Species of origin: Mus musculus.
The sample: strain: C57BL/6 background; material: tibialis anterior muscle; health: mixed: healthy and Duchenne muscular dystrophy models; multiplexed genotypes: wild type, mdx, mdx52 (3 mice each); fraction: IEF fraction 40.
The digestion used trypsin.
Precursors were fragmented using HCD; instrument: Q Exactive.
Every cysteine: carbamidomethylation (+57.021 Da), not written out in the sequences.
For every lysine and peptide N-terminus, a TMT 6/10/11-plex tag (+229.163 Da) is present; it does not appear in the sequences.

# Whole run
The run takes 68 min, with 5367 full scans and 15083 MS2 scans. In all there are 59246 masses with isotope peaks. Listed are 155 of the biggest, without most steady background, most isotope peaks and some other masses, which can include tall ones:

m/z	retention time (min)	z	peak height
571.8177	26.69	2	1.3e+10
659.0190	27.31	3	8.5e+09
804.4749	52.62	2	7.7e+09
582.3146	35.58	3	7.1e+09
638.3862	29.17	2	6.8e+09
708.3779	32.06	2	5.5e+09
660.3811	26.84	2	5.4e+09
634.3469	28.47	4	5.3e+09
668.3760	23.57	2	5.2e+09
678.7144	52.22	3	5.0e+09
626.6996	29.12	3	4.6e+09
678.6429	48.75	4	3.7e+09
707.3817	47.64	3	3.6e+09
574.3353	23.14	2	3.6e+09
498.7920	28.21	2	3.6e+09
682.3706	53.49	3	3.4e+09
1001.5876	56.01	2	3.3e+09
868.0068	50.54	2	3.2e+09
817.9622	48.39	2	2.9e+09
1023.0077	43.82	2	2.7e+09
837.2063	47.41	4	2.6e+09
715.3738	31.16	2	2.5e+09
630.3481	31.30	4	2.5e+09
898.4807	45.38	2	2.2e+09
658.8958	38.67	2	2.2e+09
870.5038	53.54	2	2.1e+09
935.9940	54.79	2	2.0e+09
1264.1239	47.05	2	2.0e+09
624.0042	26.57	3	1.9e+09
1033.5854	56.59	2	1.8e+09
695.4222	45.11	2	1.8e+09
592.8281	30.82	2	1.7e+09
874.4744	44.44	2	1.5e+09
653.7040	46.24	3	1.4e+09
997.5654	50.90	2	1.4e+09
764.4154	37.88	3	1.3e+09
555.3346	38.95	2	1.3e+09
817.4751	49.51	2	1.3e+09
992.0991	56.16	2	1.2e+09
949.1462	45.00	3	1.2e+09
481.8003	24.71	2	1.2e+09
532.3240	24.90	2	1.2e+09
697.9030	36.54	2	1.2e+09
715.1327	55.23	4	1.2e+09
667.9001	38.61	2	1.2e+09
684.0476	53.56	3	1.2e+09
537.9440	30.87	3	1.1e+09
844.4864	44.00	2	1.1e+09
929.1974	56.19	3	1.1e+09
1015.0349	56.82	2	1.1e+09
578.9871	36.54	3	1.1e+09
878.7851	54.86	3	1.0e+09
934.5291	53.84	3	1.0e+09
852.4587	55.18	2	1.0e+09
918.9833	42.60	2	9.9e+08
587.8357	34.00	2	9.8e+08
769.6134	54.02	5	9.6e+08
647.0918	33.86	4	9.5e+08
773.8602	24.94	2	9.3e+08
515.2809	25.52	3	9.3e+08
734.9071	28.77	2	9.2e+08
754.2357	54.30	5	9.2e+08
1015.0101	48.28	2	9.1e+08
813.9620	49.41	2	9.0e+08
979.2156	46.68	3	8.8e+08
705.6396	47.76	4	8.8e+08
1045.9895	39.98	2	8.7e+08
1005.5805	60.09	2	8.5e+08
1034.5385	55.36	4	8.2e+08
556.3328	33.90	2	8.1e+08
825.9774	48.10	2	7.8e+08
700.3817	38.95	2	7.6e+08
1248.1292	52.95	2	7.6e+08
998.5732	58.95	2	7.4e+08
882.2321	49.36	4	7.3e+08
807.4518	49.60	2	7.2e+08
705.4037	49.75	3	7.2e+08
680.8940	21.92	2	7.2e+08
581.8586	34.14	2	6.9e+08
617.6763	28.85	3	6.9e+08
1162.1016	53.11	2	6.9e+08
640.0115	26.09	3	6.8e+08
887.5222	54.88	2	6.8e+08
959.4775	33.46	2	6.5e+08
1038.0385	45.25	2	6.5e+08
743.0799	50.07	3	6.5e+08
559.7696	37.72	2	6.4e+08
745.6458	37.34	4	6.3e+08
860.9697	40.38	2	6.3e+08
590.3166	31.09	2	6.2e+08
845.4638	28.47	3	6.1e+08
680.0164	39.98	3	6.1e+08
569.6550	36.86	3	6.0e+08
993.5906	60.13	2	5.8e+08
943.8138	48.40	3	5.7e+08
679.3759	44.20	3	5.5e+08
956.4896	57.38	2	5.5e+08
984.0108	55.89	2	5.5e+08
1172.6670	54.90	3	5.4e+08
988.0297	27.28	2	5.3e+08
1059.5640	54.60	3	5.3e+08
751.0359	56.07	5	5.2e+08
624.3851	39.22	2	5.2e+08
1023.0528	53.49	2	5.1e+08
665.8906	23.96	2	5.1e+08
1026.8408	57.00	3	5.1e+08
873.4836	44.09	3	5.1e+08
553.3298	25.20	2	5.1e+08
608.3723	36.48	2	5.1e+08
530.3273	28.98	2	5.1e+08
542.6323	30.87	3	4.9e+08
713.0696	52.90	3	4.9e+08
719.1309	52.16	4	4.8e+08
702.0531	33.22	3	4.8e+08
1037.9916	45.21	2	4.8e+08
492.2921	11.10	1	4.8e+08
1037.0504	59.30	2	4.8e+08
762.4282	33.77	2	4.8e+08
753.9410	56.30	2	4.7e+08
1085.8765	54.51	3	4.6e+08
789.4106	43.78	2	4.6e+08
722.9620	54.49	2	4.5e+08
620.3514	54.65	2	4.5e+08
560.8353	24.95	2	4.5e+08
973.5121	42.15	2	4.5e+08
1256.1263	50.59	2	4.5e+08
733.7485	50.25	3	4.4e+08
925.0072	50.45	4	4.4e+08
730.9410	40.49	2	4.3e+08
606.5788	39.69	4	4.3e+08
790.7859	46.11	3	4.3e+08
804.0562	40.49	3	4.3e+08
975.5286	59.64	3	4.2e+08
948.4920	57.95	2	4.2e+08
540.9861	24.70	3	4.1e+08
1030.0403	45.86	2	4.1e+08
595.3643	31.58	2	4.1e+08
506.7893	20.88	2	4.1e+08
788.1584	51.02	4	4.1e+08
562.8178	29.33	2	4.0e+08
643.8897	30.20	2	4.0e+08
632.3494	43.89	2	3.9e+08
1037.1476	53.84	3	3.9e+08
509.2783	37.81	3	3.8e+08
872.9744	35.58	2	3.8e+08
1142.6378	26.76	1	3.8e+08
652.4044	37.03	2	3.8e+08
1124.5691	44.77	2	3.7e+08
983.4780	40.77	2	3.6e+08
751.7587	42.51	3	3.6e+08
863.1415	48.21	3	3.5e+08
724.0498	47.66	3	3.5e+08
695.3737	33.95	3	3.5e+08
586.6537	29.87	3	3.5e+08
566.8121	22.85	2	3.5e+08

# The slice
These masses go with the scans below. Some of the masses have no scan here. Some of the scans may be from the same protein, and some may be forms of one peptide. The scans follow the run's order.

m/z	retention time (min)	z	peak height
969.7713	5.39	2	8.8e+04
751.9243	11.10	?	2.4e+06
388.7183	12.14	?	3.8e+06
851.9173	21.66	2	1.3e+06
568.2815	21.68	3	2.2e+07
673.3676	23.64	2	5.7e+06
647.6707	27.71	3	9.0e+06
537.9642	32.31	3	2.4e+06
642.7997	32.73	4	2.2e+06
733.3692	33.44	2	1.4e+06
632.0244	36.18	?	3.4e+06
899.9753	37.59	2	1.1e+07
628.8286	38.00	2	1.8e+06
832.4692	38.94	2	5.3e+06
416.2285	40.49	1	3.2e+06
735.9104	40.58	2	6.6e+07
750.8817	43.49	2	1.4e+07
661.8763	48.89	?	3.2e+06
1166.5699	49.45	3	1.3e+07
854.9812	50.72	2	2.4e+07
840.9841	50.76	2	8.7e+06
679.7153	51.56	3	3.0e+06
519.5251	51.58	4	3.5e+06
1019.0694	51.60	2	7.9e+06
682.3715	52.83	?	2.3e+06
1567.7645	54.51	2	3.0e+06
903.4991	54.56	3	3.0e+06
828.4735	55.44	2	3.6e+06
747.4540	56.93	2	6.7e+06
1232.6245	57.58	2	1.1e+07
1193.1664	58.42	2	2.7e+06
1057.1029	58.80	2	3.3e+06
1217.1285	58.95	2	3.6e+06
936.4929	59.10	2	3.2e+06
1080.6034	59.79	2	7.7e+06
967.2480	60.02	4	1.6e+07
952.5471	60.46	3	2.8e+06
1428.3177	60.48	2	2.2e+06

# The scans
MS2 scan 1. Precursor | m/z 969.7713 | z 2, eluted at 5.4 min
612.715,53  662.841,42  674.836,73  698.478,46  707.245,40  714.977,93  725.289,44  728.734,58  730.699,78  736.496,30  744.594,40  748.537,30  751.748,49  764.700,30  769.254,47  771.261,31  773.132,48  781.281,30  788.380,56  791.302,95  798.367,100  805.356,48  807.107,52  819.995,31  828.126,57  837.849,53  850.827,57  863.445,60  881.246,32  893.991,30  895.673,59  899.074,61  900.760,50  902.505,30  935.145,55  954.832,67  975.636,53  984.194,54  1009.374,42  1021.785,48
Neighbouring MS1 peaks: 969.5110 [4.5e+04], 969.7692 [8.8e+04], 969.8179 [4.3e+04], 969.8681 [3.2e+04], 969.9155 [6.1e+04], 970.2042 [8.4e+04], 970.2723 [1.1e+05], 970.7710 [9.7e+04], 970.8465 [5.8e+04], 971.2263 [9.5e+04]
ID: unassigned

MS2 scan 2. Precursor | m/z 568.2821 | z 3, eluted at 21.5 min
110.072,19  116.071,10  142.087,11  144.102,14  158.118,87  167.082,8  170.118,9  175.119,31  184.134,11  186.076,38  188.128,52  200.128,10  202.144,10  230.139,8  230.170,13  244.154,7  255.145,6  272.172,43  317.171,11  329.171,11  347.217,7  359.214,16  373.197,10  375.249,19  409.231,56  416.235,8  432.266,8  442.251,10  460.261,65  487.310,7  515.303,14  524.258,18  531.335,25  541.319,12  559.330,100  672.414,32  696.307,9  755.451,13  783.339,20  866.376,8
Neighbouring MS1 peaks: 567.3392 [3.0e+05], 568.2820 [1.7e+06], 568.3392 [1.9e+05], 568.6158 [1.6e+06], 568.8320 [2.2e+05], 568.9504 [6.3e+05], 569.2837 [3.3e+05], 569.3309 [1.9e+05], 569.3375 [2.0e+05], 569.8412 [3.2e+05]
ID: ETVITM(ox)SGDDHPR
How sure: 0.99
Marked peaks: 110.072: Imm-H, 175.119: y_1, 230.170: tag ion, 255.145: y_2-17, 272.172: y_2, 359.214: b_1, 409.231: y_3, 432.266: a_2, 442.251: b_2-18, 460.261: b_2, 524.258: y_4, 531.335: a_3, 541.319: b_3-18, 559.330: b_3, 672.414: b_4, 696.307: y_6, 755.451: b_5-18, 783.339: y_7, 866.376: y_8-64

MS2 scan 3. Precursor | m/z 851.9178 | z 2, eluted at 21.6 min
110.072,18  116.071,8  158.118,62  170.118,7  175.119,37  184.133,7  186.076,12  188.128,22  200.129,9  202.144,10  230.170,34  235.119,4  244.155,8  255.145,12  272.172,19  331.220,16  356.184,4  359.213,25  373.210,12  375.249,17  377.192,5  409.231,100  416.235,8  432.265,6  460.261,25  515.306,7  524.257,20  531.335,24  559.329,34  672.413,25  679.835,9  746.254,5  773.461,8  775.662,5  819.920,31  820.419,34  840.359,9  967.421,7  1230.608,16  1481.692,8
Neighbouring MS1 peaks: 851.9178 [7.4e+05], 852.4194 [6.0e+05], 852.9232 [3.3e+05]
Same neutral mass as scan 2, at another charge and at about the same time. Shared peaks include scan 2's b_1, b_2, b_3, b_4, y_1, y_2, y_3 and y_4.
ID: ETVITM(ox)SGDDHPR
How sure: 0.99
Marked peaks: 110.072: Imm-H, 175.119: y_1, 230.170: tag ion, 235.119: internal-HP, 255.145: y_2-17, 272.172: y_2, 331.220: a_1, 359.213: b_1, 409.231: y_3, 432.265: a_2, 460.261: b_2, 524.257: y_4, 531.335: a_3, 559.329: b_3, 672.413: b_4, 773.461: b_5, 819.920: parent-64^2, 820.419: parent-64^2 13C, 967.421: y_9-64, 1230.608: b_10-64

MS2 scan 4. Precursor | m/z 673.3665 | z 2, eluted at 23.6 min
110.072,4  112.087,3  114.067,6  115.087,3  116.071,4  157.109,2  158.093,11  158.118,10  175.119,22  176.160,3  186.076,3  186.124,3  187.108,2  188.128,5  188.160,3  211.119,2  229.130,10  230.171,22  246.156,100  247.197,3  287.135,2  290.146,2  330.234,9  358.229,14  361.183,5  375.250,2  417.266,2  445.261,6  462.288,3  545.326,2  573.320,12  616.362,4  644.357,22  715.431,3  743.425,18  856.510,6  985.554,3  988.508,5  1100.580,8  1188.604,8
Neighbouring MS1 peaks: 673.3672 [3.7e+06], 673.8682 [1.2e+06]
ID: QSQAVIEDAR
How sure: 0.99
Marked peaks: 112.087: Imm-R-17, 157.109: y_1-18, 158.093: y_1-17, 175.119: y_1, 229.130: y_2-17, 230.171: tag ion, 246.156: y_2, 287.135: internal-SQA, 330.234: a_1, 358.229: b_1, 361.183: y_3, 417.266: a_2, 445.261: b_2, 545.326: a_3, 573.320: b_3, 616.362: a_4, 644.357: b_4, 715.431: a_5, 743.425: b_5, 856.510: b_6, 985.554: b_7, 988.508: y_9, 1100.580: b_8

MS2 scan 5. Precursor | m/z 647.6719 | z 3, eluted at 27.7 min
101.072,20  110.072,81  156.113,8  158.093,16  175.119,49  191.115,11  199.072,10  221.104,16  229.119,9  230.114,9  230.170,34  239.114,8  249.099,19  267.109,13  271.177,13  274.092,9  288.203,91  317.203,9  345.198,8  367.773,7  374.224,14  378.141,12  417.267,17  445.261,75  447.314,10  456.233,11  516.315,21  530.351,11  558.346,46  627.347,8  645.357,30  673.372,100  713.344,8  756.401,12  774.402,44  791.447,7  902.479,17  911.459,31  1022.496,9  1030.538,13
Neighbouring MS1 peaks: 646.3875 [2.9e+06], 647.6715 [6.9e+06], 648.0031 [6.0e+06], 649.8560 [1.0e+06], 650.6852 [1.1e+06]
ID: SGAIDTQQHEEVELR
How sure: 0.90
Marked peaks: 101.072: Imm-Q, 110.072: Imm-H, 158.093: y_1-17, 175.119: y_1, 229.119: internal-ID, 230.114: internal-TQ, 230.170: tag ion, 239.114: internal-HE-28, 249.099: internal-HE-18, 267.109: internal-HE, 271.177: y_2-17, 288.203: y_2, 317.203: b_1, 374.224: b_2, 417.267: a_3, 445.261: b_3, 456.233: y_7^2, 516.315: y_4, 530.351: a_4, 558.346: b_4, 627.347: y_5-18, 645.357: y_5, 673.372: b_5, 713.344: b_11^2, 774.402: y_6, 902.479: b_7, 911.459: y_7, 1022.496: y_8-17, 1030.538: b_8

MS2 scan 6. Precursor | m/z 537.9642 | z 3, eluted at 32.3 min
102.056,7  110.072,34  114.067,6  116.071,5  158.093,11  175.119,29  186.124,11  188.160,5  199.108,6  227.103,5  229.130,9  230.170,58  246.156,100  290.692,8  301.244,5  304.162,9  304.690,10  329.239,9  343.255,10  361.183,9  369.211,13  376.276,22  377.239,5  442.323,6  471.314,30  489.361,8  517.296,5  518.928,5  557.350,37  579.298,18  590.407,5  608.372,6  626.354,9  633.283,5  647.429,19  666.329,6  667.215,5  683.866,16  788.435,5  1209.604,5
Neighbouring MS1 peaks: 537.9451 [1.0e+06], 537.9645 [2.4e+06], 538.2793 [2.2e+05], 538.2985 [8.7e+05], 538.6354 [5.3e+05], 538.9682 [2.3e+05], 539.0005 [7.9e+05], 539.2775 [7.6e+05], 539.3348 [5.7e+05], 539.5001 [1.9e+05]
ID: FSDSLKDDAR
How sure: 0.99
Marked peaks: 158.093: y_1-17, 175.119: y_1, 229.130: y_2-17, 230.170: tag ion, 246.156: y_2, 361.183: y_3, 377.239: b_1, 517.296: y_7^2, 579.298: b_3, 626.354: b_7^2, 666.329: b_4, 683.866: b_8^2

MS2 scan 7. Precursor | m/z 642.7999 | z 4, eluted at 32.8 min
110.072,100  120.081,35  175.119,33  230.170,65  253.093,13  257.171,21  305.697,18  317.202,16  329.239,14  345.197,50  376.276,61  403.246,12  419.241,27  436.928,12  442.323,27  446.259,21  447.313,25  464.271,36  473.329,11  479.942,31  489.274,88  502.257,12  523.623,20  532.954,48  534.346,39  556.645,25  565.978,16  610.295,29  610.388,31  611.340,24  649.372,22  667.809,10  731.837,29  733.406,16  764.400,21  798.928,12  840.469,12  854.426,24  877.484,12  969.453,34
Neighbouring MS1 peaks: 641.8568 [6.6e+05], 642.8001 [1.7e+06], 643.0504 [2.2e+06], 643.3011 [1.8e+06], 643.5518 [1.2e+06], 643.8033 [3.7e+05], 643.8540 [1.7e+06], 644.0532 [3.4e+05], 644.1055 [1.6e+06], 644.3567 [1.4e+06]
ID: SFFQDDHGADSENAENRPFR
How sure: 0.99
Marked peaks: 110.072: Imm-H, 120.081: Imm-F, 175.119: y_1, 230.170: tag ion, 253.093: internal-DH, 317.202: b_1, 345.197: y_5^2, 419.241: y_3, 446.259: b_2-18, 464.271: b_2, 502.257: y_8^2, 610.295: y_10^2, 611.340: b_3, 667.809: y_11^2, 731.837: y_13^2, 854.426: b_5, 969.453: b_6

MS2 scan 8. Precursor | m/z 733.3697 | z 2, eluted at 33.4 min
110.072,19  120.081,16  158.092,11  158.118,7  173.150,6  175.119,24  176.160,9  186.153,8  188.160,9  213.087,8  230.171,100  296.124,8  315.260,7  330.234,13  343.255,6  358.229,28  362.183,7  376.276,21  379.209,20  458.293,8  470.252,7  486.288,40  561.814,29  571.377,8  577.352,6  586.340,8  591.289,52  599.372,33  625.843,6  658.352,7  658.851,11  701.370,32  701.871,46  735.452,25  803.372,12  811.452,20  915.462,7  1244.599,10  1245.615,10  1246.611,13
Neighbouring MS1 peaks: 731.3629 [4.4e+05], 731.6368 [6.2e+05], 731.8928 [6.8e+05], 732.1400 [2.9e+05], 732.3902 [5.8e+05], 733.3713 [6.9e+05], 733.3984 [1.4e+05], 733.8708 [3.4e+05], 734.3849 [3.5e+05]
ID: QQLPDM(ox)EFGR
How sure: 0.80
Other candidates: none of these (0.20)
Marked peaks: 120.081: Imm-F, 158.092: y_1-17, 175.119: y_1, 230.171: tag ion, 330.234: a_1, 358.229: b_1, 362.183: y_3-17, 379.209: y_3, 458.293: a_2, 486.288: b_2, 571.377: a_3, 591.289: y_5-64, 599.372: b_3, 701.370: parent-64^2, 701.871: parent-64^2 13C, 803.372: y_7-64, 811.452: b_5

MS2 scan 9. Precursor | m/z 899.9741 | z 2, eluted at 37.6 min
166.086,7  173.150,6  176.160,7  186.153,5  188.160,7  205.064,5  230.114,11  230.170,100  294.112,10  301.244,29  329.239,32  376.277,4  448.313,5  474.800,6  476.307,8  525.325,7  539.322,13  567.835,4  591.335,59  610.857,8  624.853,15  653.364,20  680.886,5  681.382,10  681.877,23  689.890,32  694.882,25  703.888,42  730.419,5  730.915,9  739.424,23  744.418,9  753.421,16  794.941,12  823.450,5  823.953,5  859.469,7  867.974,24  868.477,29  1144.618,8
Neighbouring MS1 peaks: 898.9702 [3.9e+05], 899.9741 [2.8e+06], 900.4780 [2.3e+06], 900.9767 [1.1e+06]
ID: VFDKEGNGTVM(ox)GA
How sure: 0.99
Marked peaks: 205.064: internal-M(ox)G, 230.114: y_3-64, 230.170: tag ion, 294.112: y_3, 301.244: a_1, 329.239: b_1, 448.313: a_2, 476.307: b_2, 567.835: b_6^2, 591.335: b_3, 624.853: b_7^2, 653.364: b_8^2, 694.882: b_9-18^2, 703.888: b_9^2, 744.418: b_10-18^2, 753.421: b_10^2, 867.974: parent-64^2, 868.477: parent-64^2 13C, 1144.618: y_10-64

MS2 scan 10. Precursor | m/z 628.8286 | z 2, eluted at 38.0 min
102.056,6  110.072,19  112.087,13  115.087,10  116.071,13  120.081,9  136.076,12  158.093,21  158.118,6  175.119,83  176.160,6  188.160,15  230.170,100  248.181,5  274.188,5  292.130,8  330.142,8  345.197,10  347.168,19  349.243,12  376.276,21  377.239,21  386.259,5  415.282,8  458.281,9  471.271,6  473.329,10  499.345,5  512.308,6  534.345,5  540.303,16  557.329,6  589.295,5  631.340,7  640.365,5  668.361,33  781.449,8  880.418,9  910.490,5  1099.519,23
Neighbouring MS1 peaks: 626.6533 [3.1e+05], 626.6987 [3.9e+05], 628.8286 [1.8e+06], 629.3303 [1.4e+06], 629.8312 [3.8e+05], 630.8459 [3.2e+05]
ID: FYQIEGDR
How sure: 0.99
Marked peaks: 102.056: Imm-E, 112.087: Imm-R-17, 120.081: Imm-F, 136.076: Imm-Y, 158.093: y_1-17, 175.119: y_1, 230.170: tag ion, 292.130: internal-YQ, 330.142: y_3-17, 347.168: y_3, 349.243: a_1, 377.239: b_1, 512.308: a_2, 540.303: b_2, 589.295: y_5, 640.365: a_3, 668.361: b_3, 781.449: b_4, 880.418: y_7, 910.490: b_5

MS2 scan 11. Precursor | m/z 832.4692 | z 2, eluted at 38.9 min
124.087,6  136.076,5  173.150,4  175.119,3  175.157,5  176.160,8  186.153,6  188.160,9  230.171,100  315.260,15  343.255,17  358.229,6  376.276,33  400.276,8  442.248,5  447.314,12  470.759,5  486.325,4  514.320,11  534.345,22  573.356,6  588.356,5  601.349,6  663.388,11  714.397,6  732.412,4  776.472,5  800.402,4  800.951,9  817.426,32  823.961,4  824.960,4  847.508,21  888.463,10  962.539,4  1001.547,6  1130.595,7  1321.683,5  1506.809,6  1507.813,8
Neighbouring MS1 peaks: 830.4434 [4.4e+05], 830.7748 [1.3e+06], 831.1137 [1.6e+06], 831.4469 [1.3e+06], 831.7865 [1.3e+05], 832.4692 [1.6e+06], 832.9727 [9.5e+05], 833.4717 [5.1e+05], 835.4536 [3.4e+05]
ID: LGNSTDALESAK
How sure: 0.99
Marked peaks: 230.171: tag ion, 315.260: a_1, 343.255: b_1, 376.276: y_1, 400.276: b_2, 447.314: y_2, 486.325: a_3, 514.320: b_3, 534.345: y_3, 573.356: a_4, 601.349: b_4, 663.388: y_4, 776.472: y_5, 800.402: b_6-17, 817.426: b_6, 823.961: parent-17^2, 847.508: y_6, 888.463: b_7, 962.539: y_7, 1001.547: b_8, 1130.595: b_9, 1321.683: y_11

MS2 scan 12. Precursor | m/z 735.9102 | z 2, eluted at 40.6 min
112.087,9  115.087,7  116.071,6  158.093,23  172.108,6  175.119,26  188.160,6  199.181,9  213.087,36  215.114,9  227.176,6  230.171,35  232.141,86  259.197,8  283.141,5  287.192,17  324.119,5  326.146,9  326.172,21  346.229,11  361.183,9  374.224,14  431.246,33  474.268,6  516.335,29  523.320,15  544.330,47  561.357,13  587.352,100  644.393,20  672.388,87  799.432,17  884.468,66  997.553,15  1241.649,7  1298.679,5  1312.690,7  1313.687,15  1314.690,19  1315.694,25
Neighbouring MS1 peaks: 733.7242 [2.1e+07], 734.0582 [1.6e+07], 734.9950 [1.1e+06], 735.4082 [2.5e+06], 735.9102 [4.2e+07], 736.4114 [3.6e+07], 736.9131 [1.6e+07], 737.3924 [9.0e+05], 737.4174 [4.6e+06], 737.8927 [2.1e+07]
ID: GSGLQPDLIEGR
How sure: 0.99
Marked peaks: 112.087: Imm-R-17, 158.093: y_1-17, 175.119: y_1, 199.181: internal-LI-28, 213.087: internal-PD, 215.114: y_2-17, 227.176: internal-LI, 230.171: tag ion, 232.141: y_2, 259.197: a_1, 287.192: b_1, 326.172: internal-PDL, 346.229: a_2, 361.183: y_3, 374.224: b_2, 431.246: b_3, 474.268: y_4, 516.335: a_4, 544.330: b_4, 587.352: y_5, 644.393: a_5, 672.388: b_5, 799.432: y_7, 884.468: b_7, 997.553: b_8

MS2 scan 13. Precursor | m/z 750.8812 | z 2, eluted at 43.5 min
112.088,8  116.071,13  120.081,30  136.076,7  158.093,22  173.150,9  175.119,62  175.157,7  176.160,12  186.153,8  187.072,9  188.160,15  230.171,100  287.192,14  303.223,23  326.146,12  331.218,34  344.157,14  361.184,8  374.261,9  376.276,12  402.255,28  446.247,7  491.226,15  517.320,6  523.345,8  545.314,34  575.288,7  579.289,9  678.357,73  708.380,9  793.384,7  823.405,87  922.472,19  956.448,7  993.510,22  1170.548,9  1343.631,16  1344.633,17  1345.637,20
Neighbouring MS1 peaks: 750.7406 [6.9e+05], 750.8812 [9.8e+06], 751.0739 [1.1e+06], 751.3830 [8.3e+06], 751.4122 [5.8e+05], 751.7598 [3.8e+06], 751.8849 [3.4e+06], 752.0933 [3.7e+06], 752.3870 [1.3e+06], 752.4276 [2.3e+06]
ID: TAE(me)YDVAFGER
How sure: 0.90
Marked peaks: 112.088: Imm-R-17, 120.081: Imm-F, 136.076: Imm-Y, 158.093: y_1-17, 175.119: y_1, 187.072: internal-GE, 230.171: tag ion, 303.223: a_1, 331.218: b_1, 344.157: y_3-17, 361.184: y_3, 374.261: a_2, 402.255: b_2, 491.226: y_4-17, 517.320: a_3, 545.314: b_3, 579.289: y_5, 678.357: y_6, 708.380: b_4, 793.384: y_7, 823.405: b_5, 922.472: b_6, 956.448: y_8, 993.510: b_7, 1170.548: y_10

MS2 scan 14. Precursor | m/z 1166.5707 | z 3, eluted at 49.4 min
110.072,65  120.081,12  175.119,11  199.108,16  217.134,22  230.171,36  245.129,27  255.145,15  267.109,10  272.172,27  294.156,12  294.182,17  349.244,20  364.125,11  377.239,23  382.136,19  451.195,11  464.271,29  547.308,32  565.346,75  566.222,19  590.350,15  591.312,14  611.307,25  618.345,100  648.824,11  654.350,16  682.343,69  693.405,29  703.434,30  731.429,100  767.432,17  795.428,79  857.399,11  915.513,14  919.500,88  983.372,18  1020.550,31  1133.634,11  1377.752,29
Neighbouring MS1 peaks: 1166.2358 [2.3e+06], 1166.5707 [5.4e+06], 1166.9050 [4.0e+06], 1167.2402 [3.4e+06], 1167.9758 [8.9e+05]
ID: FSM(ox)AIPSHEDSGSGEPTGSPFLTPEQPPVPR via the M+1 peak
How sure: 0.90
Marked peaks: 110.072: Imm-H, 120.081: Imm-F, 175.119: y_1, 199.108: internal-PT, 217.134: internal-PF-28, 230.171: tag ion, 245.129: internal-PF, 255.145: y_2-17, 267.109: internal-HE, 272.172: y_2, 294.182: internal-PPV, 349.244: a_1, 364.125: internal-HED-18, 377.239: b_1, 382.136: internal-HED, 451.195: internal-PSHE, 464.271: b_2, 547.308: b_3-64, 565.346: y_5, 566.222: internal-PSHED, 611.307: b_3, 618.345: b_4-64, 654.350: a_4, 682.343: b_4, 693.405: y_6, 731.429: b_5-64, 767.432: a_5, 795.428: b_5, 915.513: b_7-64, 919.500: y_8, 1020.550: y_9, 1133.634: y_10, 1377.752: y_12

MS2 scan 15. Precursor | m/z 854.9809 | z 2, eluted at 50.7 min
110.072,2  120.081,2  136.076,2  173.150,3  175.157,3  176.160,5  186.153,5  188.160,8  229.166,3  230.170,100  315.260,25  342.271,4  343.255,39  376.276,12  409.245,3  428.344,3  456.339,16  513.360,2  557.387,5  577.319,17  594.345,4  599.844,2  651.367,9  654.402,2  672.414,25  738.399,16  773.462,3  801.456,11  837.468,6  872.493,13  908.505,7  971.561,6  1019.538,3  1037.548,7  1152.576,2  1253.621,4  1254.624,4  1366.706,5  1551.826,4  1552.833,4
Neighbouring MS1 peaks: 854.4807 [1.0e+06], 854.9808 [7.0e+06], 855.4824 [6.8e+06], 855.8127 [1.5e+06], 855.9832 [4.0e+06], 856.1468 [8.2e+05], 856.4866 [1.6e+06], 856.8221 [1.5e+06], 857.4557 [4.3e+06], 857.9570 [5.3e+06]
ID: ILTDEAVSGW(diox)K
How sure: 0.90
Marked peaks: 230.170: tag ion, 315.260: a_1, 343.255: b_1, 376.276: y_1, 428.344: a_2, 456.339: b_2, 557.387: b_3, 577.319: y_2-17, 594.345: y_2, 651.367: y_3, 654.402: b_4-18, 672.414: b_4, 738.399: y_4, 773.462: a_5, 801.456: b_5, 837.468: y_5, 872.493: b_6, 908.505: y_6, 971.561: b_7, 1019.538: y_7-18, 1037.548: y_7, 1152.576: y_8, 1253.621: y_9, 1254.624: y_9 13C, 1366.706: y_10

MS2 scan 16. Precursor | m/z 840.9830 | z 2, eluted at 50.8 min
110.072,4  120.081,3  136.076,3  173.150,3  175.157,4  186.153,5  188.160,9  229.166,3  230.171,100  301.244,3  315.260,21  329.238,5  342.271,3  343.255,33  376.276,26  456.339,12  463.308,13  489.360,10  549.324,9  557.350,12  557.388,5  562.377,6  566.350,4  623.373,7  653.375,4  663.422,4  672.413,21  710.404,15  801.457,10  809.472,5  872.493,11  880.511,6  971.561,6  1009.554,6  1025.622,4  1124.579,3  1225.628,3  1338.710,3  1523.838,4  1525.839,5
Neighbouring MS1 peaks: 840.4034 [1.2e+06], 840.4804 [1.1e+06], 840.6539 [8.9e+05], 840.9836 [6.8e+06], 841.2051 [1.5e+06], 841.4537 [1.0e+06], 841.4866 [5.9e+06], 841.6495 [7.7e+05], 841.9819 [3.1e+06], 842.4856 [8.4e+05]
Relative to scan 15, the neutral mass is about 28.00 Da lighter. Shared peaks include scan 15's b_1, b_2, b_3, b_4, b_5, b_6, b_7 and y_1. Shifted by that mass: that scan's y_2 to 566.350, y_3 to 623.373, y_4 to 710.404, y_5 to 809.472, y_6 to 880.511.
ID: ILTDEAVSGW(kyn)K
How sure: 0.90
Marked peaks: 230.171: tag ion, 315.260: a_1, 343.255: b_1, 376.276: y_1, 456.339: b_2, 549.324: y_2-17, 557.388: b_3, 566.350: y_2, 623.373: y_3, 672.413: b_4, 710.404: y_4, 801.457: b_5, 809.472: y_5, 872.493: b_6, 880.511: y_6, 971.561: b_7, 1009.554: y_7, 1124.579: y_8, 1225.628: y_9, 1338.710: y_10

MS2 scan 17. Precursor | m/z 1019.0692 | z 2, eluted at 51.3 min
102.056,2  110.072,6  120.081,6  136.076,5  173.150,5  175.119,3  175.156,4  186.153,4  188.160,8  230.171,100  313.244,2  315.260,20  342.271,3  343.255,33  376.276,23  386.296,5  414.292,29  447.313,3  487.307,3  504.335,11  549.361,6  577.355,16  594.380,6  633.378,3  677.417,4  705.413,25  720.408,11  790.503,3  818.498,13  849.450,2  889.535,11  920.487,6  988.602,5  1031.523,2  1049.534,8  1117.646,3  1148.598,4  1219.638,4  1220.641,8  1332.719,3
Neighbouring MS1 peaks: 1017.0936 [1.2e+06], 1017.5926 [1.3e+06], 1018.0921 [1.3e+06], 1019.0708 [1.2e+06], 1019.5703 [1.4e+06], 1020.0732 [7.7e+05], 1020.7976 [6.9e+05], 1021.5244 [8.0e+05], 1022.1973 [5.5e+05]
ID: IAYQLAVEAESEQK
How sure: 0.99
Marked peaks: 102.056: Imm-E, 136.076: Imm-Y, 230.171: tag ion, 315.260: a_1, 343.255: b_1, 376.276: y_1, 386.296: a_2, 414.292: b_2, 487.307: y_2-17, 504.335: y_2, 549.361: a_3, 577.355: b_3, 633.378: y_3, 677.417: a_4, 705.413: b_4, 720.408: y_4, 790.503: a_5, 818.498: b_5, 849.450: y_5, 889.535: b_6, 920.487: y_6, 988.602: b_7, 1031.523: y_7-18, 1049.534: y_7, 1117.646: b_8, 1148.598: y_8, 1219.638: y_9, 1332.719: y_10

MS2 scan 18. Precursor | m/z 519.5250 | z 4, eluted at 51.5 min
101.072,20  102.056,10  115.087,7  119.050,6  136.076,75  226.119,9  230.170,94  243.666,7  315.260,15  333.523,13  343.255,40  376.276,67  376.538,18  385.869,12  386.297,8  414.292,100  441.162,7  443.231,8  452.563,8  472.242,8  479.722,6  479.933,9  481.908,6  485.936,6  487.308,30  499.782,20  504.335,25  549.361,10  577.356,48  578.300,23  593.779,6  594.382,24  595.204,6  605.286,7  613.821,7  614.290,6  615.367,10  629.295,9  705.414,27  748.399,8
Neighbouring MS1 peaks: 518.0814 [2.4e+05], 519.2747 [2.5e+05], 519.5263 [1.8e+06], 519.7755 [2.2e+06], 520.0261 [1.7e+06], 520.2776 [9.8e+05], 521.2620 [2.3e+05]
Against scan 17, the neutral mass is about 37.95 Da heavier. Recurring here: that scan's b_1, b_2, b_3, b_4, y_1 and y_2.
ID: IAYQLAVEAESEQK + a calcium ion in place of two protons (+37.947 Da) (site open)
How sure: 0.90
Marked peaks: 101.072: Imm-Q, 102.056: Imm-E, 136.076: Imm-Y, 230.170: tag ion, 315.260: a_1, 343.255: b_1, 376.276: y_1, 386.297: a_2, 414.292: b_2, 487.308: y_2-17, 504.335: y_2, 549.361: a_3, 577.356: b_3, 593.779: y_8^2, 615.367: y_3-18, 629.295: y_9^2, 705.414: b_4

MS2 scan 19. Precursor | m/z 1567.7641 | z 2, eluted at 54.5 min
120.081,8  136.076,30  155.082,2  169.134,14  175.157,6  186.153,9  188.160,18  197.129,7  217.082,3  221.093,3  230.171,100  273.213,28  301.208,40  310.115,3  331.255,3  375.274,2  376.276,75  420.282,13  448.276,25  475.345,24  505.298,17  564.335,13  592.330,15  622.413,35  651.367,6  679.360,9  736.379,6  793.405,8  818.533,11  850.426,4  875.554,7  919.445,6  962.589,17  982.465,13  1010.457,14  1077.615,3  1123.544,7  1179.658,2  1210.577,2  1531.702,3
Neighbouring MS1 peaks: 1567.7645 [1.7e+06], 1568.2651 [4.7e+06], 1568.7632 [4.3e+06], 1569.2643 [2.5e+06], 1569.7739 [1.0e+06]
ID: AFGSSGGGCISEGYAYYTDSGPVFVK
How sure: 0.99
Marked peaks: 120.081: Imm-F, 136.076: Imm-Y, 155.082: internal-GP, 169.134: internal-PV-28, 197.129: internal-PV, 217.082: internal-SE, 221.093: internal-GY, 230.171: tag ion, 273.213: a_1, 301.208: b_1, 376.276: y_1, 420.282: a_2, 448.276: b_2, 475.345: y_2, 505.298: b_3, 564.335: a_4, 592.330: b_4, 622.413: y_3, 651.367: a_5, 679.360: b_5, 736.379: b_6, 793.405: b_7, 818.533: y_5, 850.426: b_8, 875.554: y_6, 962.589: y_7, 982.465: a_9, 1010.457: b_9, 1077.615: y_8, 1123.544: b_10, 1210.577: b_11

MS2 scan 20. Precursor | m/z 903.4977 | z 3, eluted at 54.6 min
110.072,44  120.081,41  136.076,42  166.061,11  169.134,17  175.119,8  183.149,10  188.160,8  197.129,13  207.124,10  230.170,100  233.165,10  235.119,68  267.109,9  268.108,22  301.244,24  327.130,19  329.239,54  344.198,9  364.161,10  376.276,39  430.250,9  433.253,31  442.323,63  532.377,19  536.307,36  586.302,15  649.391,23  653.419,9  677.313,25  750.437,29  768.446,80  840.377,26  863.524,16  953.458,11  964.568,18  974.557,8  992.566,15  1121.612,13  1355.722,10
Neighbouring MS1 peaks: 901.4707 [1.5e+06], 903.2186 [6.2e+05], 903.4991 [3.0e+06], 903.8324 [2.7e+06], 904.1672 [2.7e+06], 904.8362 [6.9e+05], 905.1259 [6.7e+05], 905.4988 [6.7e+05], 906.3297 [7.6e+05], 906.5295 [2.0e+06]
ID: VLPNDPVFLEPHEELTLCK
How sure: 0.99
Marked peaks: 110.072: Imm-H, 120.081: Imm-F, 169.134: internal-PV-28, 197.129: internal-PV, 207.124: internal-PH-28, 230.170: tag ion, 235.119: internal-PH, 267.109: internal-HE, 301.244: a_1, 327.130: internal-PND, 329.239: b_1, 344.198: internal-PVF, 364.161: internal-EPH, 376.276: y_1, 442.323: b_2, 536.307: y_2, 649.391: y_3, 653.419: b_4, 750.437: y_4, 768.446: b_5, 863.524: y_5, 964.568: b_7, 974.557: y_6-18, 992.566: y_6, 1121.612: y_7, 1355.722: y_9

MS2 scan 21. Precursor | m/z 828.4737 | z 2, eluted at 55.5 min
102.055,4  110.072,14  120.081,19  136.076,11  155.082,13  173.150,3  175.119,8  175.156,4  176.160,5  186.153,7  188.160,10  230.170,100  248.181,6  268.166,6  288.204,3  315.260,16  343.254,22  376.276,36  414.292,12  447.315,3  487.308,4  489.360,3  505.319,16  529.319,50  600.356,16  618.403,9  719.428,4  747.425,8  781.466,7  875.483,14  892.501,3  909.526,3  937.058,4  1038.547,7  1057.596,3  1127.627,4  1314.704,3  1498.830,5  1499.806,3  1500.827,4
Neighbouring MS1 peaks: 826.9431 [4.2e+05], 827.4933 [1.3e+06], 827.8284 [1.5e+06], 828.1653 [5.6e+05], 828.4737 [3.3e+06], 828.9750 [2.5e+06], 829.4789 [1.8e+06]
ID: LADAFQYIEK
How sure: 0.99
Marked peaks: 102.055: Imm-E, 120.081: Imm-F, 136.076: Imm-Y, 230.170: tag ion, 315.260: a_1, 343.254: b_1, 376.276: y_1, 414.292: b_2, 487.308: y_2-18, 505.319: y_2, 529.319: b_3, 600.356: b_4, 618.403: y_3, 719.428: a_5, 747.425: b_5, 781.466: y_4, 875.483: b_6, 892.501: y_5-17, 909.526: y_5, 1038.547: b_7, 1127.627: y_7

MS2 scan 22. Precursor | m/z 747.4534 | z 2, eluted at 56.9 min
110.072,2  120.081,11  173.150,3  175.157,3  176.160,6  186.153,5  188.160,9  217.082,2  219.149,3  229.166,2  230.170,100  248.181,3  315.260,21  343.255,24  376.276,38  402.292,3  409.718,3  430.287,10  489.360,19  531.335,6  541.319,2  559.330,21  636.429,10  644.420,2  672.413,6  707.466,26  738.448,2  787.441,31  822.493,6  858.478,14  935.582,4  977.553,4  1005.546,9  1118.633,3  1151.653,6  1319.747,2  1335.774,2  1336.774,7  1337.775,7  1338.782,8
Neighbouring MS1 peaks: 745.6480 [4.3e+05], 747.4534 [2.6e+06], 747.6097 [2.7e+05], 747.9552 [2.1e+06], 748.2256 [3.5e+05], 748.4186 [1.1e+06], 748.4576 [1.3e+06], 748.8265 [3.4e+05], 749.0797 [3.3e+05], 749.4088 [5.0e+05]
ID: ISELDAFLK
How sure: 0.99
Marked peaks: 120.081: Imm-F, 217.082: internal-SE, 230.170: tag ion, 315.260: a_1, 343.255: b_1, 376.276: y_1, 402.292: a_2, 430.287: b_2, 489.360: y_2, 531.335: a_3, 541.319: b_3-18, 559.330: b_3, 636.429: y_3, 644.420: a_4, 672.413: b_4, 707.466: y_4, 738.448: parent-18^2, 787.441: b_5, 822.493: y_5, 858.478: b_6, 935.582: y_6, 977.553: a_7, 1005.546: b_7, 1118.633: b_8, 1151.653: y_8

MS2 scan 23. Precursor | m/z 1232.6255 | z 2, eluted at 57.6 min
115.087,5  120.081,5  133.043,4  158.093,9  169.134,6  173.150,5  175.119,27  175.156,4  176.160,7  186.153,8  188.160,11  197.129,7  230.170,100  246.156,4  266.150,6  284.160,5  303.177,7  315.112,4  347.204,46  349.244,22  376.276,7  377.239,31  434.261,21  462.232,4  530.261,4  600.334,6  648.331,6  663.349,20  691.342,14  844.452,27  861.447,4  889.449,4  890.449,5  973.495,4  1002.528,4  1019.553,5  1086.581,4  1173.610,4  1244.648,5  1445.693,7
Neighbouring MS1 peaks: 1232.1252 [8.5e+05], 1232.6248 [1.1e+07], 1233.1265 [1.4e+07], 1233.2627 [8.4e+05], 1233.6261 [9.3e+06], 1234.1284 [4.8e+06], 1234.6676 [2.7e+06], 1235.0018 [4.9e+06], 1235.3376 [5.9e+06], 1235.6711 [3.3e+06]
ID: FGPCPTLW(diox)ASLEPVSVDTAR
How sure: 0.90
Marked peaks: 120.081: Imm-F, 133.043: Imm-C(cam), 158.093: y_1-17, 169.134: internal-PV-28, 175.119: y_1, 197.129: internal-PV, 230.170: tag ion, 246.156: y_2, 266.150: internal-PVS-18, 284.160: internal-PVS, 315.112: internal-GPC, 347.204: y_3, 349.244: a_1, 377.239: b_1, 434.261: b_2, 462.232: y_4, 530.261: internal-PTLW(diox), 648.331: y_6, 663.349: a_4, 691.342: b_4, 844.452: y_8, 861.447: a_6, 889.449: b_6, 890.449: b_6 13C, 973.495: y_9, 1002.528: b_7, 1086.581: y_10, 1173.610: y_11, 1244.648: y_12, 1445.693: y_13-17

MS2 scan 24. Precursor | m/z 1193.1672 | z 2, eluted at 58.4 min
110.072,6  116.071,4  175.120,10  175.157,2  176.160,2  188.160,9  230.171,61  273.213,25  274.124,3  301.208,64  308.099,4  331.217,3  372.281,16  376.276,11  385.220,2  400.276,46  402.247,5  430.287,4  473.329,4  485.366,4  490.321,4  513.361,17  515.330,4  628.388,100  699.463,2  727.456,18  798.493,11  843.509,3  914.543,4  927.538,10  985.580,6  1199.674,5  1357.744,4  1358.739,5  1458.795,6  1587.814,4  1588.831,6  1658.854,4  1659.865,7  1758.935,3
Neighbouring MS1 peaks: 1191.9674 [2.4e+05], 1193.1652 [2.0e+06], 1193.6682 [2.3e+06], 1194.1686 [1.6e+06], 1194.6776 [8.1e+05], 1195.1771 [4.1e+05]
ID: AVLDVAETGTE(me)AAAATGVIGGIR
How sure: 0.85
Other candidates: none of these (0.15)
Marked peaks: 175.120: y_1, 230.171: tag ion, 273.213: a_1, 301.208: b_1, 372.281: a_2, 385.220: y_4-17, 400.276: b_2, 402.247: y_4, 485.366: a_3, 513.361: b_3, 515.330: y_5, 628.388: b_4, 699.463: a_5, 727.456: b_5, 798.493: b_6, 843.509: y_9, 914.543: y_10, 927.538: b_7, 985.580: y_11, 1199.674: y_13, 1357.744: y_15, 1358.739: y_15 13C, 1458.795: y_16

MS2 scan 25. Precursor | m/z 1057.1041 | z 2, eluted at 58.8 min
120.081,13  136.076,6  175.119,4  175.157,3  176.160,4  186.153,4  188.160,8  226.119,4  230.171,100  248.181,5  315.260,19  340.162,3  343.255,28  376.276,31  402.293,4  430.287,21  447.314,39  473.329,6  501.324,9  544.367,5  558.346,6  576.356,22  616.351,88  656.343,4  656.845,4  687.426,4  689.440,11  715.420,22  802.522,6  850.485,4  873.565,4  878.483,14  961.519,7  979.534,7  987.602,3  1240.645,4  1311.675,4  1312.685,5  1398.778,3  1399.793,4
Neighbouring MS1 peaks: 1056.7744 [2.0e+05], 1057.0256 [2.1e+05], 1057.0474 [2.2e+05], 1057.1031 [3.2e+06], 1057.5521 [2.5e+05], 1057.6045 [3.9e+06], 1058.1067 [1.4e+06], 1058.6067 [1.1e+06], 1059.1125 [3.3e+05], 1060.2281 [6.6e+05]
ID: LSADVYTFNALIEAK
How sure: 0.99
Marked peaks: 120.081: Imm-F, 136.076: Imm-Y, 230.171: tag ion, 315.260: a_1, 343.255: b_1, 376.276: y_1, 402.293: a_2, 430.287: b_2, 447.314: y_2, 473.329: a_3, 501.324: b_3, 558.346: y_3-18, 576.356: y_3, 616.351: b_4, 687.426: a_5, 689.440: y_4, 715.420: b_5, 802.522: y_5, 850.485: a_6, 873.565: y_6, 878.483: b_6, 961.519: b_7-18, 979.534: b_7, 987.602: y_7, 1240.645: b_9, 1311.675: b_10, 1312.685: b_10 13C, 1398.778: y_10, 1399.793: y_10 13C

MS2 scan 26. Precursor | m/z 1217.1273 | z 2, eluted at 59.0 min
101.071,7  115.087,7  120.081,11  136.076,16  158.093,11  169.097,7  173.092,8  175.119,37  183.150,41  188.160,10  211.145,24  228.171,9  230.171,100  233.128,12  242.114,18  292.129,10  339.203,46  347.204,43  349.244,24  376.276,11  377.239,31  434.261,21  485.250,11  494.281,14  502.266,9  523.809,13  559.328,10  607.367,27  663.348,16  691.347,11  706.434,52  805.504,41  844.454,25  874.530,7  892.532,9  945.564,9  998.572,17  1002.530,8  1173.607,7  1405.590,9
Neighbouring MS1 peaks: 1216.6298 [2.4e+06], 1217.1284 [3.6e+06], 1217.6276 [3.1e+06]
ID: FGPCPTLWASLEPVSVDTAR via the M+1 peak
How sure: 0.90
Marked peaks: 120.081: Imm-F, 158.093: y_1-17, 175.119: y_1, 230.171: tag ion, 347.204: y_3, 349.244: a_1, 377.239: b_1, 434.261: b_2, 663.348: a_4, 691.347: b_4, 844.454: y_8, 1002.530: b_7, 1173.607: y_11

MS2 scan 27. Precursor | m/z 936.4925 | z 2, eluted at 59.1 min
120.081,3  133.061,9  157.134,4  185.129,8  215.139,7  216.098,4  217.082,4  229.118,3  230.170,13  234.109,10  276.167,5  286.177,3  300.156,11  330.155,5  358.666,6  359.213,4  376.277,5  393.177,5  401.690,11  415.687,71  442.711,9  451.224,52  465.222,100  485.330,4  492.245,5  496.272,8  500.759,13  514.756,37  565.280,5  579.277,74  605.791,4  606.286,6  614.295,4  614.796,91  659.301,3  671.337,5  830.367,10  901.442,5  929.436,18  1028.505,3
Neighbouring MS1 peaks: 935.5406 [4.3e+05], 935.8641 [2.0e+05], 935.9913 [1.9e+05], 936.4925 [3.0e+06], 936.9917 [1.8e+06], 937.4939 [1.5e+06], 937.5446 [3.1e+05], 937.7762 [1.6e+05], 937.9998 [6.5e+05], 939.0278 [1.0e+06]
ID: EHM(diox)GNVVEALIALTN
How sure: 0.90
Marked peaks: 133.061: y_1, 157.134: internal-AL-28, 185.129: internal-AL, 215.139: internal-LT, 216.098: y_2-18, 217.082: y_2-17, 229.118: internal-VE, 230.170: tag ion, 234.109: y_2, 286.177: internal-ALT, 300.156: internal-VEA, 359.213: b_1, 496.272: b_2, 514.756: b_7^2, 579.277: b_8^2, 605.791: b_9-18^2, 606.286: b_9-17^2, 614.796: b_9^2, 659.301: b_3, 671.337: b_10^2, 830.367: b_5, 901.442: a_6, 929.436: b_6, 1028.505: b_7

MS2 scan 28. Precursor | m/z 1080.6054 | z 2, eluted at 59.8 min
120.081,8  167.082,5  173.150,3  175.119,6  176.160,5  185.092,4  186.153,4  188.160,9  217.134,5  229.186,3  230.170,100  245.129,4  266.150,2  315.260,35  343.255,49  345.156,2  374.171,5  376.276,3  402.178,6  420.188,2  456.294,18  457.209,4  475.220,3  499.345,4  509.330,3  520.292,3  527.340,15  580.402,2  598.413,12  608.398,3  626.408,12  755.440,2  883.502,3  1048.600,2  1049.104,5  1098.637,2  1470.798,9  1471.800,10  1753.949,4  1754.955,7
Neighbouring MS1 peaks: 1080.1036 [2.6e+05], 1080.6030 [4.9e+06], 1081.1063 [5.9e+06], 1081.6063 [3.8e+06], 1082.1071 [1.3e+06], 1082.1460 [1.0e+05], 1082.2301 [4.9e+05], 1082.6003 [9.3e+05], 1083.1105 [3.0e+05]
ID: LPSVPFETIQALDVVM(ox)R
How sure: 0.90
Marked peaks: 120.081: Imm-F, 175.119: y_1, 230.170: tag ion, 315.260: a_1, 343.255: b_1, 374.171: internal-PFE, 456.294: y_4-64, 475.220: internal-PFET, 499.345: a_3, 509.330: b_3-18, 520.292: y_4, 527.340: b_3, 598.413: a_4, 608.398: b_4-18, 626.408: b_4, 755.440: y_7-64, 883.502: y_8-64, 1048.600: parent-64^2, 1049.104: parent-64^2 13C, 1470.798: y_13-64, 1471.800: y_13-64 13C, 1753.949: y_16-64, 1754.955: y_16-64 13C

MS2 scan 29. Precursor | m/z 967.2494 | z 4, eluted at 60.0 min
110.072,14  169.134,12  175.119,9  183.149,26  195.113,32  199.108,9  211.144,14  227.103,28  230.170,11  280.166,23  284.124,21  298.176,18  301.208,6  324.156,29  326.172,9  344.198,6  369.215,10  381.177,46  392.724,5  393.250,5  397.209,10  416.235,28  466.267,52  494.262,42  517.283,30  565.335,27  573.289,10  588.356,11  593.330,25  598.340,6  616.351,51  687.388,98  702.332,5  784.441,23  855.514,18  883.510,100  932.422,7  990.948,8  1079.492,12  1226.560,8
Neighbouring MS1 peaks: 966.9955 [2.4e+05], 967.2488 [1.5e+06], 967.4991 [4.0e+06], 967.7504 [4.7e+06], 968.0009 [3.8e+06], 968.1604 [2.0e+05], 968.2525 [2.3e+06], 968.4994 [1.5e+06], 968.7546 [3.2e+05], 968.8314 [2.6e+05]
ID: ADTVAPVPPEGLVPISIPEVYEHFFTEEGFGHR
How sure: 0.90
Marked peaks: 110.072: Imm-H, 175.119: y_1, 183.149: internal-PI-28, 195.113: internal-PP, 199.108: internal-PE-28, 211.144: internal-PI, 227.103: internal-PE, 230.170: tag ion, 280.166: internal-PIS-18, 284.124: internal-PEG, 298.176: internal-PIS, 301.208: b_1, 324.156: internal-PPE, 326.172: internal-PEV, 369.215: internal-TVAP, 381.177: internal-PPEG, 397.209: internal-PEGL, 416.235: b_2, 494.262: internal-PPEGL, 517.283: b_3, 573.289: y_5, 588.356: a_4, 593.330: internal-PPEGLV, 598.340: b_4-18, 616.351: b_4, 687.388: b_5, 702.332: y_6, 784.441: b_6, 855.514: a_7, 883.510: b_7, 932.422: y_8, 990.948: y_16^2, 1079.492: y_9, 1226.560: y_10

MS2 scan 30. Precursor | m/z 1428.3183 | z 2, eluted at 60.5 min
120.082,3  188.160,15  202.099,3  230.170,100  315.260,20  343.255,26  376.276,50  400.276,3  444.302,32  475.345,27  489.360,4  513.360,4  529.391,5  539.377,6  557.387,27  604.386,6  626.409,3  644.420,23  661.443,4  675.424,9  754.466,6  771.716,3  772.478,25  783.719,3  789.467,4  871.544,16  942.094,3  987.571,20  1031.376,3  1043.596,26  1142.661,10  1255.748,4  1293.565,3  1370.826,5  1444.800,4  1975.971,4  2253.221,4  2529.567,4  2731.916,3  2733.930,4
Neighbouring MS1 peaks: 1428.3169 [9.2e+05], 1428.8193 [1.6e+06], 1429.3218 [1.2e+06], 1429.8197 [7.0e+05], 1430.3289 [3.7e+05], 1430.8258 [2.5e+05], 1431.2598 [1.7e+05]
ID: ITLSQVGDVLRALGTN(deam)PTNAEVK
How sure: 0.85
Other candidates: none of these (0.15)
Marked peaks: 230.170: tag ion, 315.260: a_1, 343.255: b_1, 376.276: y_1, 444.302: b_2, 475.345: y_2, 529.391: a_3, 539.377: b_3-18, 557.387: b_3, 604.386: y_3, 626.409: b_4-18, 644.420: b_4, 675.424: y_4, 754.466: b_5-18, 772.478: b_5, 789.467: y_5, 871.544: b_6, 987.571: y_7, 1043.596: b_8, 1142.661: b_9, 1255.748: b_10

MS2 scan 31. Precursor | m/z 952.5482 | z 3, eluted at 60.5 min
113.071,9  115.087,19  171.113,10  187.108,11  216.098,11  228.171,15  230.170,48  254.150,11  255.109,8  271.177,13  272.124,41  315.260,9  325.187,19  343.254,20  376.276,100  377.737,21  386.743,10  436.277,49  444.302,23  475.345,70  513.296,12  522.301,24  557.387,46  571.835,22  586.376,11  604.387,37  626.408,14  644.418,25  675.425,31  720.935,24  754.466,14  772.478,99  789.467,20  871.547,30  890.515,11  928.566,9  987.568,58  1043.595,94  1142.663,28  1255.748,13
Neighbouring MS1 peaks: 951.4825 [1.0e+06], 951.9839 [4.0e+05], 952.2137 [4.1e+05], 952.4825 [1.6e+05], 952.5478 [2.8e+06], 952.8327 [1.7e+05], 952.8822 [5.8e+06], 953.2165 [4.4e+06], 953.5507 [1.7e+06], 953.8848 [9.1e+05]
The same neutral mass as scan 30, in a different charge state and at about the same time. Recurring here: scan 30's b_9, b_10, y_1, y_2, y_3, y_4, y_5 and y_7.
ID: ITLSQVGDVLRALGTN(deam)PTNAEVK
How sure: 0.85
Other candidates: ITLSQVGDVLRALGTNPTNAEVK via the M+1 peak (0.05)
Deamidation and a 13C precursor both add about 1 Da.
Marked peaks (best match): 171.113: internal-LG, 216.098: internal-SQ, 230.170: tag ion, 272.124: internal-VGD, 315.260: a_1, 343.254: b_1, 376.276: y_1, 444.302: b_2, 475.345: y_2, 557.387: b_3, 586.376: y_3-18, 604.387: y_3, 626.408: b_4-18, 644.418: b_4, 675.425: y_4, 754.466: b_5-18, 772.478: b_5, 789.467: y_5, 871.547: b_6, 890.515: y_6, 928.566: b_7, 987.568: y_7, 1043.595: b_8, 1142.663: b_9, 1255.748: b_10

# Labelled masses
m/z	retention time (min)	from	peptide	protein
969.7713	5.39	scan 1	not assigned	-
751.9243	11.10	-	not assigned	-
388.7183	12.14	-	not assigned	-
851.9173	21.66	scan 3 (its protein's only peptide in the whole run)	ETVITM(ox)SGDDHPR	Lrp1 (rests on one peptide)
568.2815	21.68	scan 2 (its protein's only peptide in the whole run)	ETVITM(ox)SGDDHPR	Lrp1 (rests on one peptide)
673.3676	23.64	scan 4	QSQAVIEDAR	Iqgap2
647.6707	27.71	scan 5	SGAIDTQQHEEVELR	Ank1
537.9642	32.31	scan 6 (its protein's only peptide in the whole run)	FSDSLKDDAR	Nfx1 (rests on one peptide)
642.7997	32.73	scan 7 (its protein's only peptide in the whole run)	SFFQDDHGADSENAENRPFR	Prrc2b (rests on one peptide)
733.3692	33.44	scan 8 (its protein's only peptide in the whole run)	QQLPDM(ox)EFGR (uncertain)	Ppwd1, if the peptide is right (rests on one peptide)
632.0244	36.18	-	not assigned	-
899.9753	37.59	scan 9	VFDKEGNGTVM(ox)GA	Myl1 (or a close relative)
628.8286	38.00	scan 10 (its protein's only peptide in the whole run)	FYQIEGDR	Cilp (rests on one peptide)
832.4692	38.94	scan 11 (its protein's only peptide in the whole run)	LGNSTDALESAK	Pex11b (rests on one peptide)
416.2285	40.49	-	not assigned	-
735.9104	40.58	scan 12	GSGLQPDLIEGR	Ank1
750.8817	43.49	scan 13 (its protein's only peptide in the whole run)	TAE(me)YDVAFGER	Col6a1 (rests on one peptide)
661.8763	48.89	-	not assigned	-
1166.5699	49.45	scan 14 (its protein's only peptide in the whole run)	FSM(ox)AIPSHEDSGSGEPTGSPFLTPEQPPVPR via the M+1 peak	Perm1 (rests on one peptide)
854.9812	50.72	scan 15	ILTDEAVSGW(diox)K	Usp9x
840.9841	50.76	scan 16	ILTDEAVSGW(kyn)K	Usp9x
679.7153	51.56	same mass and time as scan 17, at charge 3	IAYQLAVEAESEQK	Copb2
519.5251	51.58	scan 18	IAYQLAVEAESEQK with a calcium ion in place of two protons (+37.947 Da) (unlocalised)	Copb2
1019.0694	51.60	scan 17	IAYQLAVEAESEQK	Copb2
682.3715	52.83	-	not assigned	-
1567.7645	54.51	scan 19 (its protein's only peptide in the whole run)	AFGSSGGGCISEGYAYYTDSGPVFVK	Fn3k (rests on one peptide)
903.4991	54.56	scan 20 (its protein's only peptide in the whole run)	VLPNDPVFLEPHEELTLCK	Ccnh (rests on one peptide)
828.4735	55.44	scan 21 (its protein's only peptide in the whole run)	LADAFQYIEK	Atp11b (rests on one peptide)
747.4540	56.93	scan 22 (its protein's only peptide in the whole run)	ISELDAFLK	Psme1 (rests on one peptide)
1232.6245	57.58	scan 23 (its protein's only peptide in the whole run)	FGPCPTLW(diox)ASLEPVSVDTAR	Fhod1 (rests on one peptide)
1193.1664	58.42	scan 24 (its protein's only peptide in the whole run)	AVLDVAETGTE(me)AAAATGVIGGIR	Serpina3k (rests on one peptide)
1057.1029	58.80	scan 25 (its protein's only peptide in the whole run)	LSADVYTFNALIEAK	Ptcd3 (rests on one peptide)
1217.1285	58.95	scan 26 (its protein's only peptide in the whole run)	FGPCPTLWASLEPVSVDTAR via the M+1 peak	Fhod1 (rests on one peptide)
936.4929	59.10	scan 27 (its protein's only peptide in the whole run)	EHM(diox)GNVVEALIALTN	Hypk (rests on one peptide)
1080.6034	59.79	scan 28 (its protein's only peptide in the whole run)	LPSVPFETIQALDVVM(ox)R	Ago2 (rests on one peptide)
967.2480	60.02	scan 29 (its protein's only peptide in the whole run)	ADTVAPVPPEGLVPISIPEVYEHFFTEEGFGHR	Perm1 (rests on one peptide)
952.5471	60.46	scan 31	ITLSQVGDVLRALGTN(deam)PTNAEVK	Myl1
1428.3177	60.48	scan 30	ITLSQVGDVLRALGTN(deam)PTNAEVK	Myl1

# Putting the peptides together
- Scans 5 and 12: 2 peptides of Ankyrin-1 (Ank1, Q02357). These scans cover residues 1820-1846 of its 1862 residues.
- Scans 9, 30 and 31: 2 peptides of Myosin light chain 1/3, skeletal muscle isoform (Myl1, P05977). These scans cover residues 64-86 and 132-144 of its 188 residues. 1 of the peptides could also come from a close relative.
- Scans 14 and 29: 2 peptides of PGC-1 and ERR-induced regulator in muscle protein 1 (Perm1, Q149B8). These scans cover residues 512-542 and 657-689 of its 807 residues.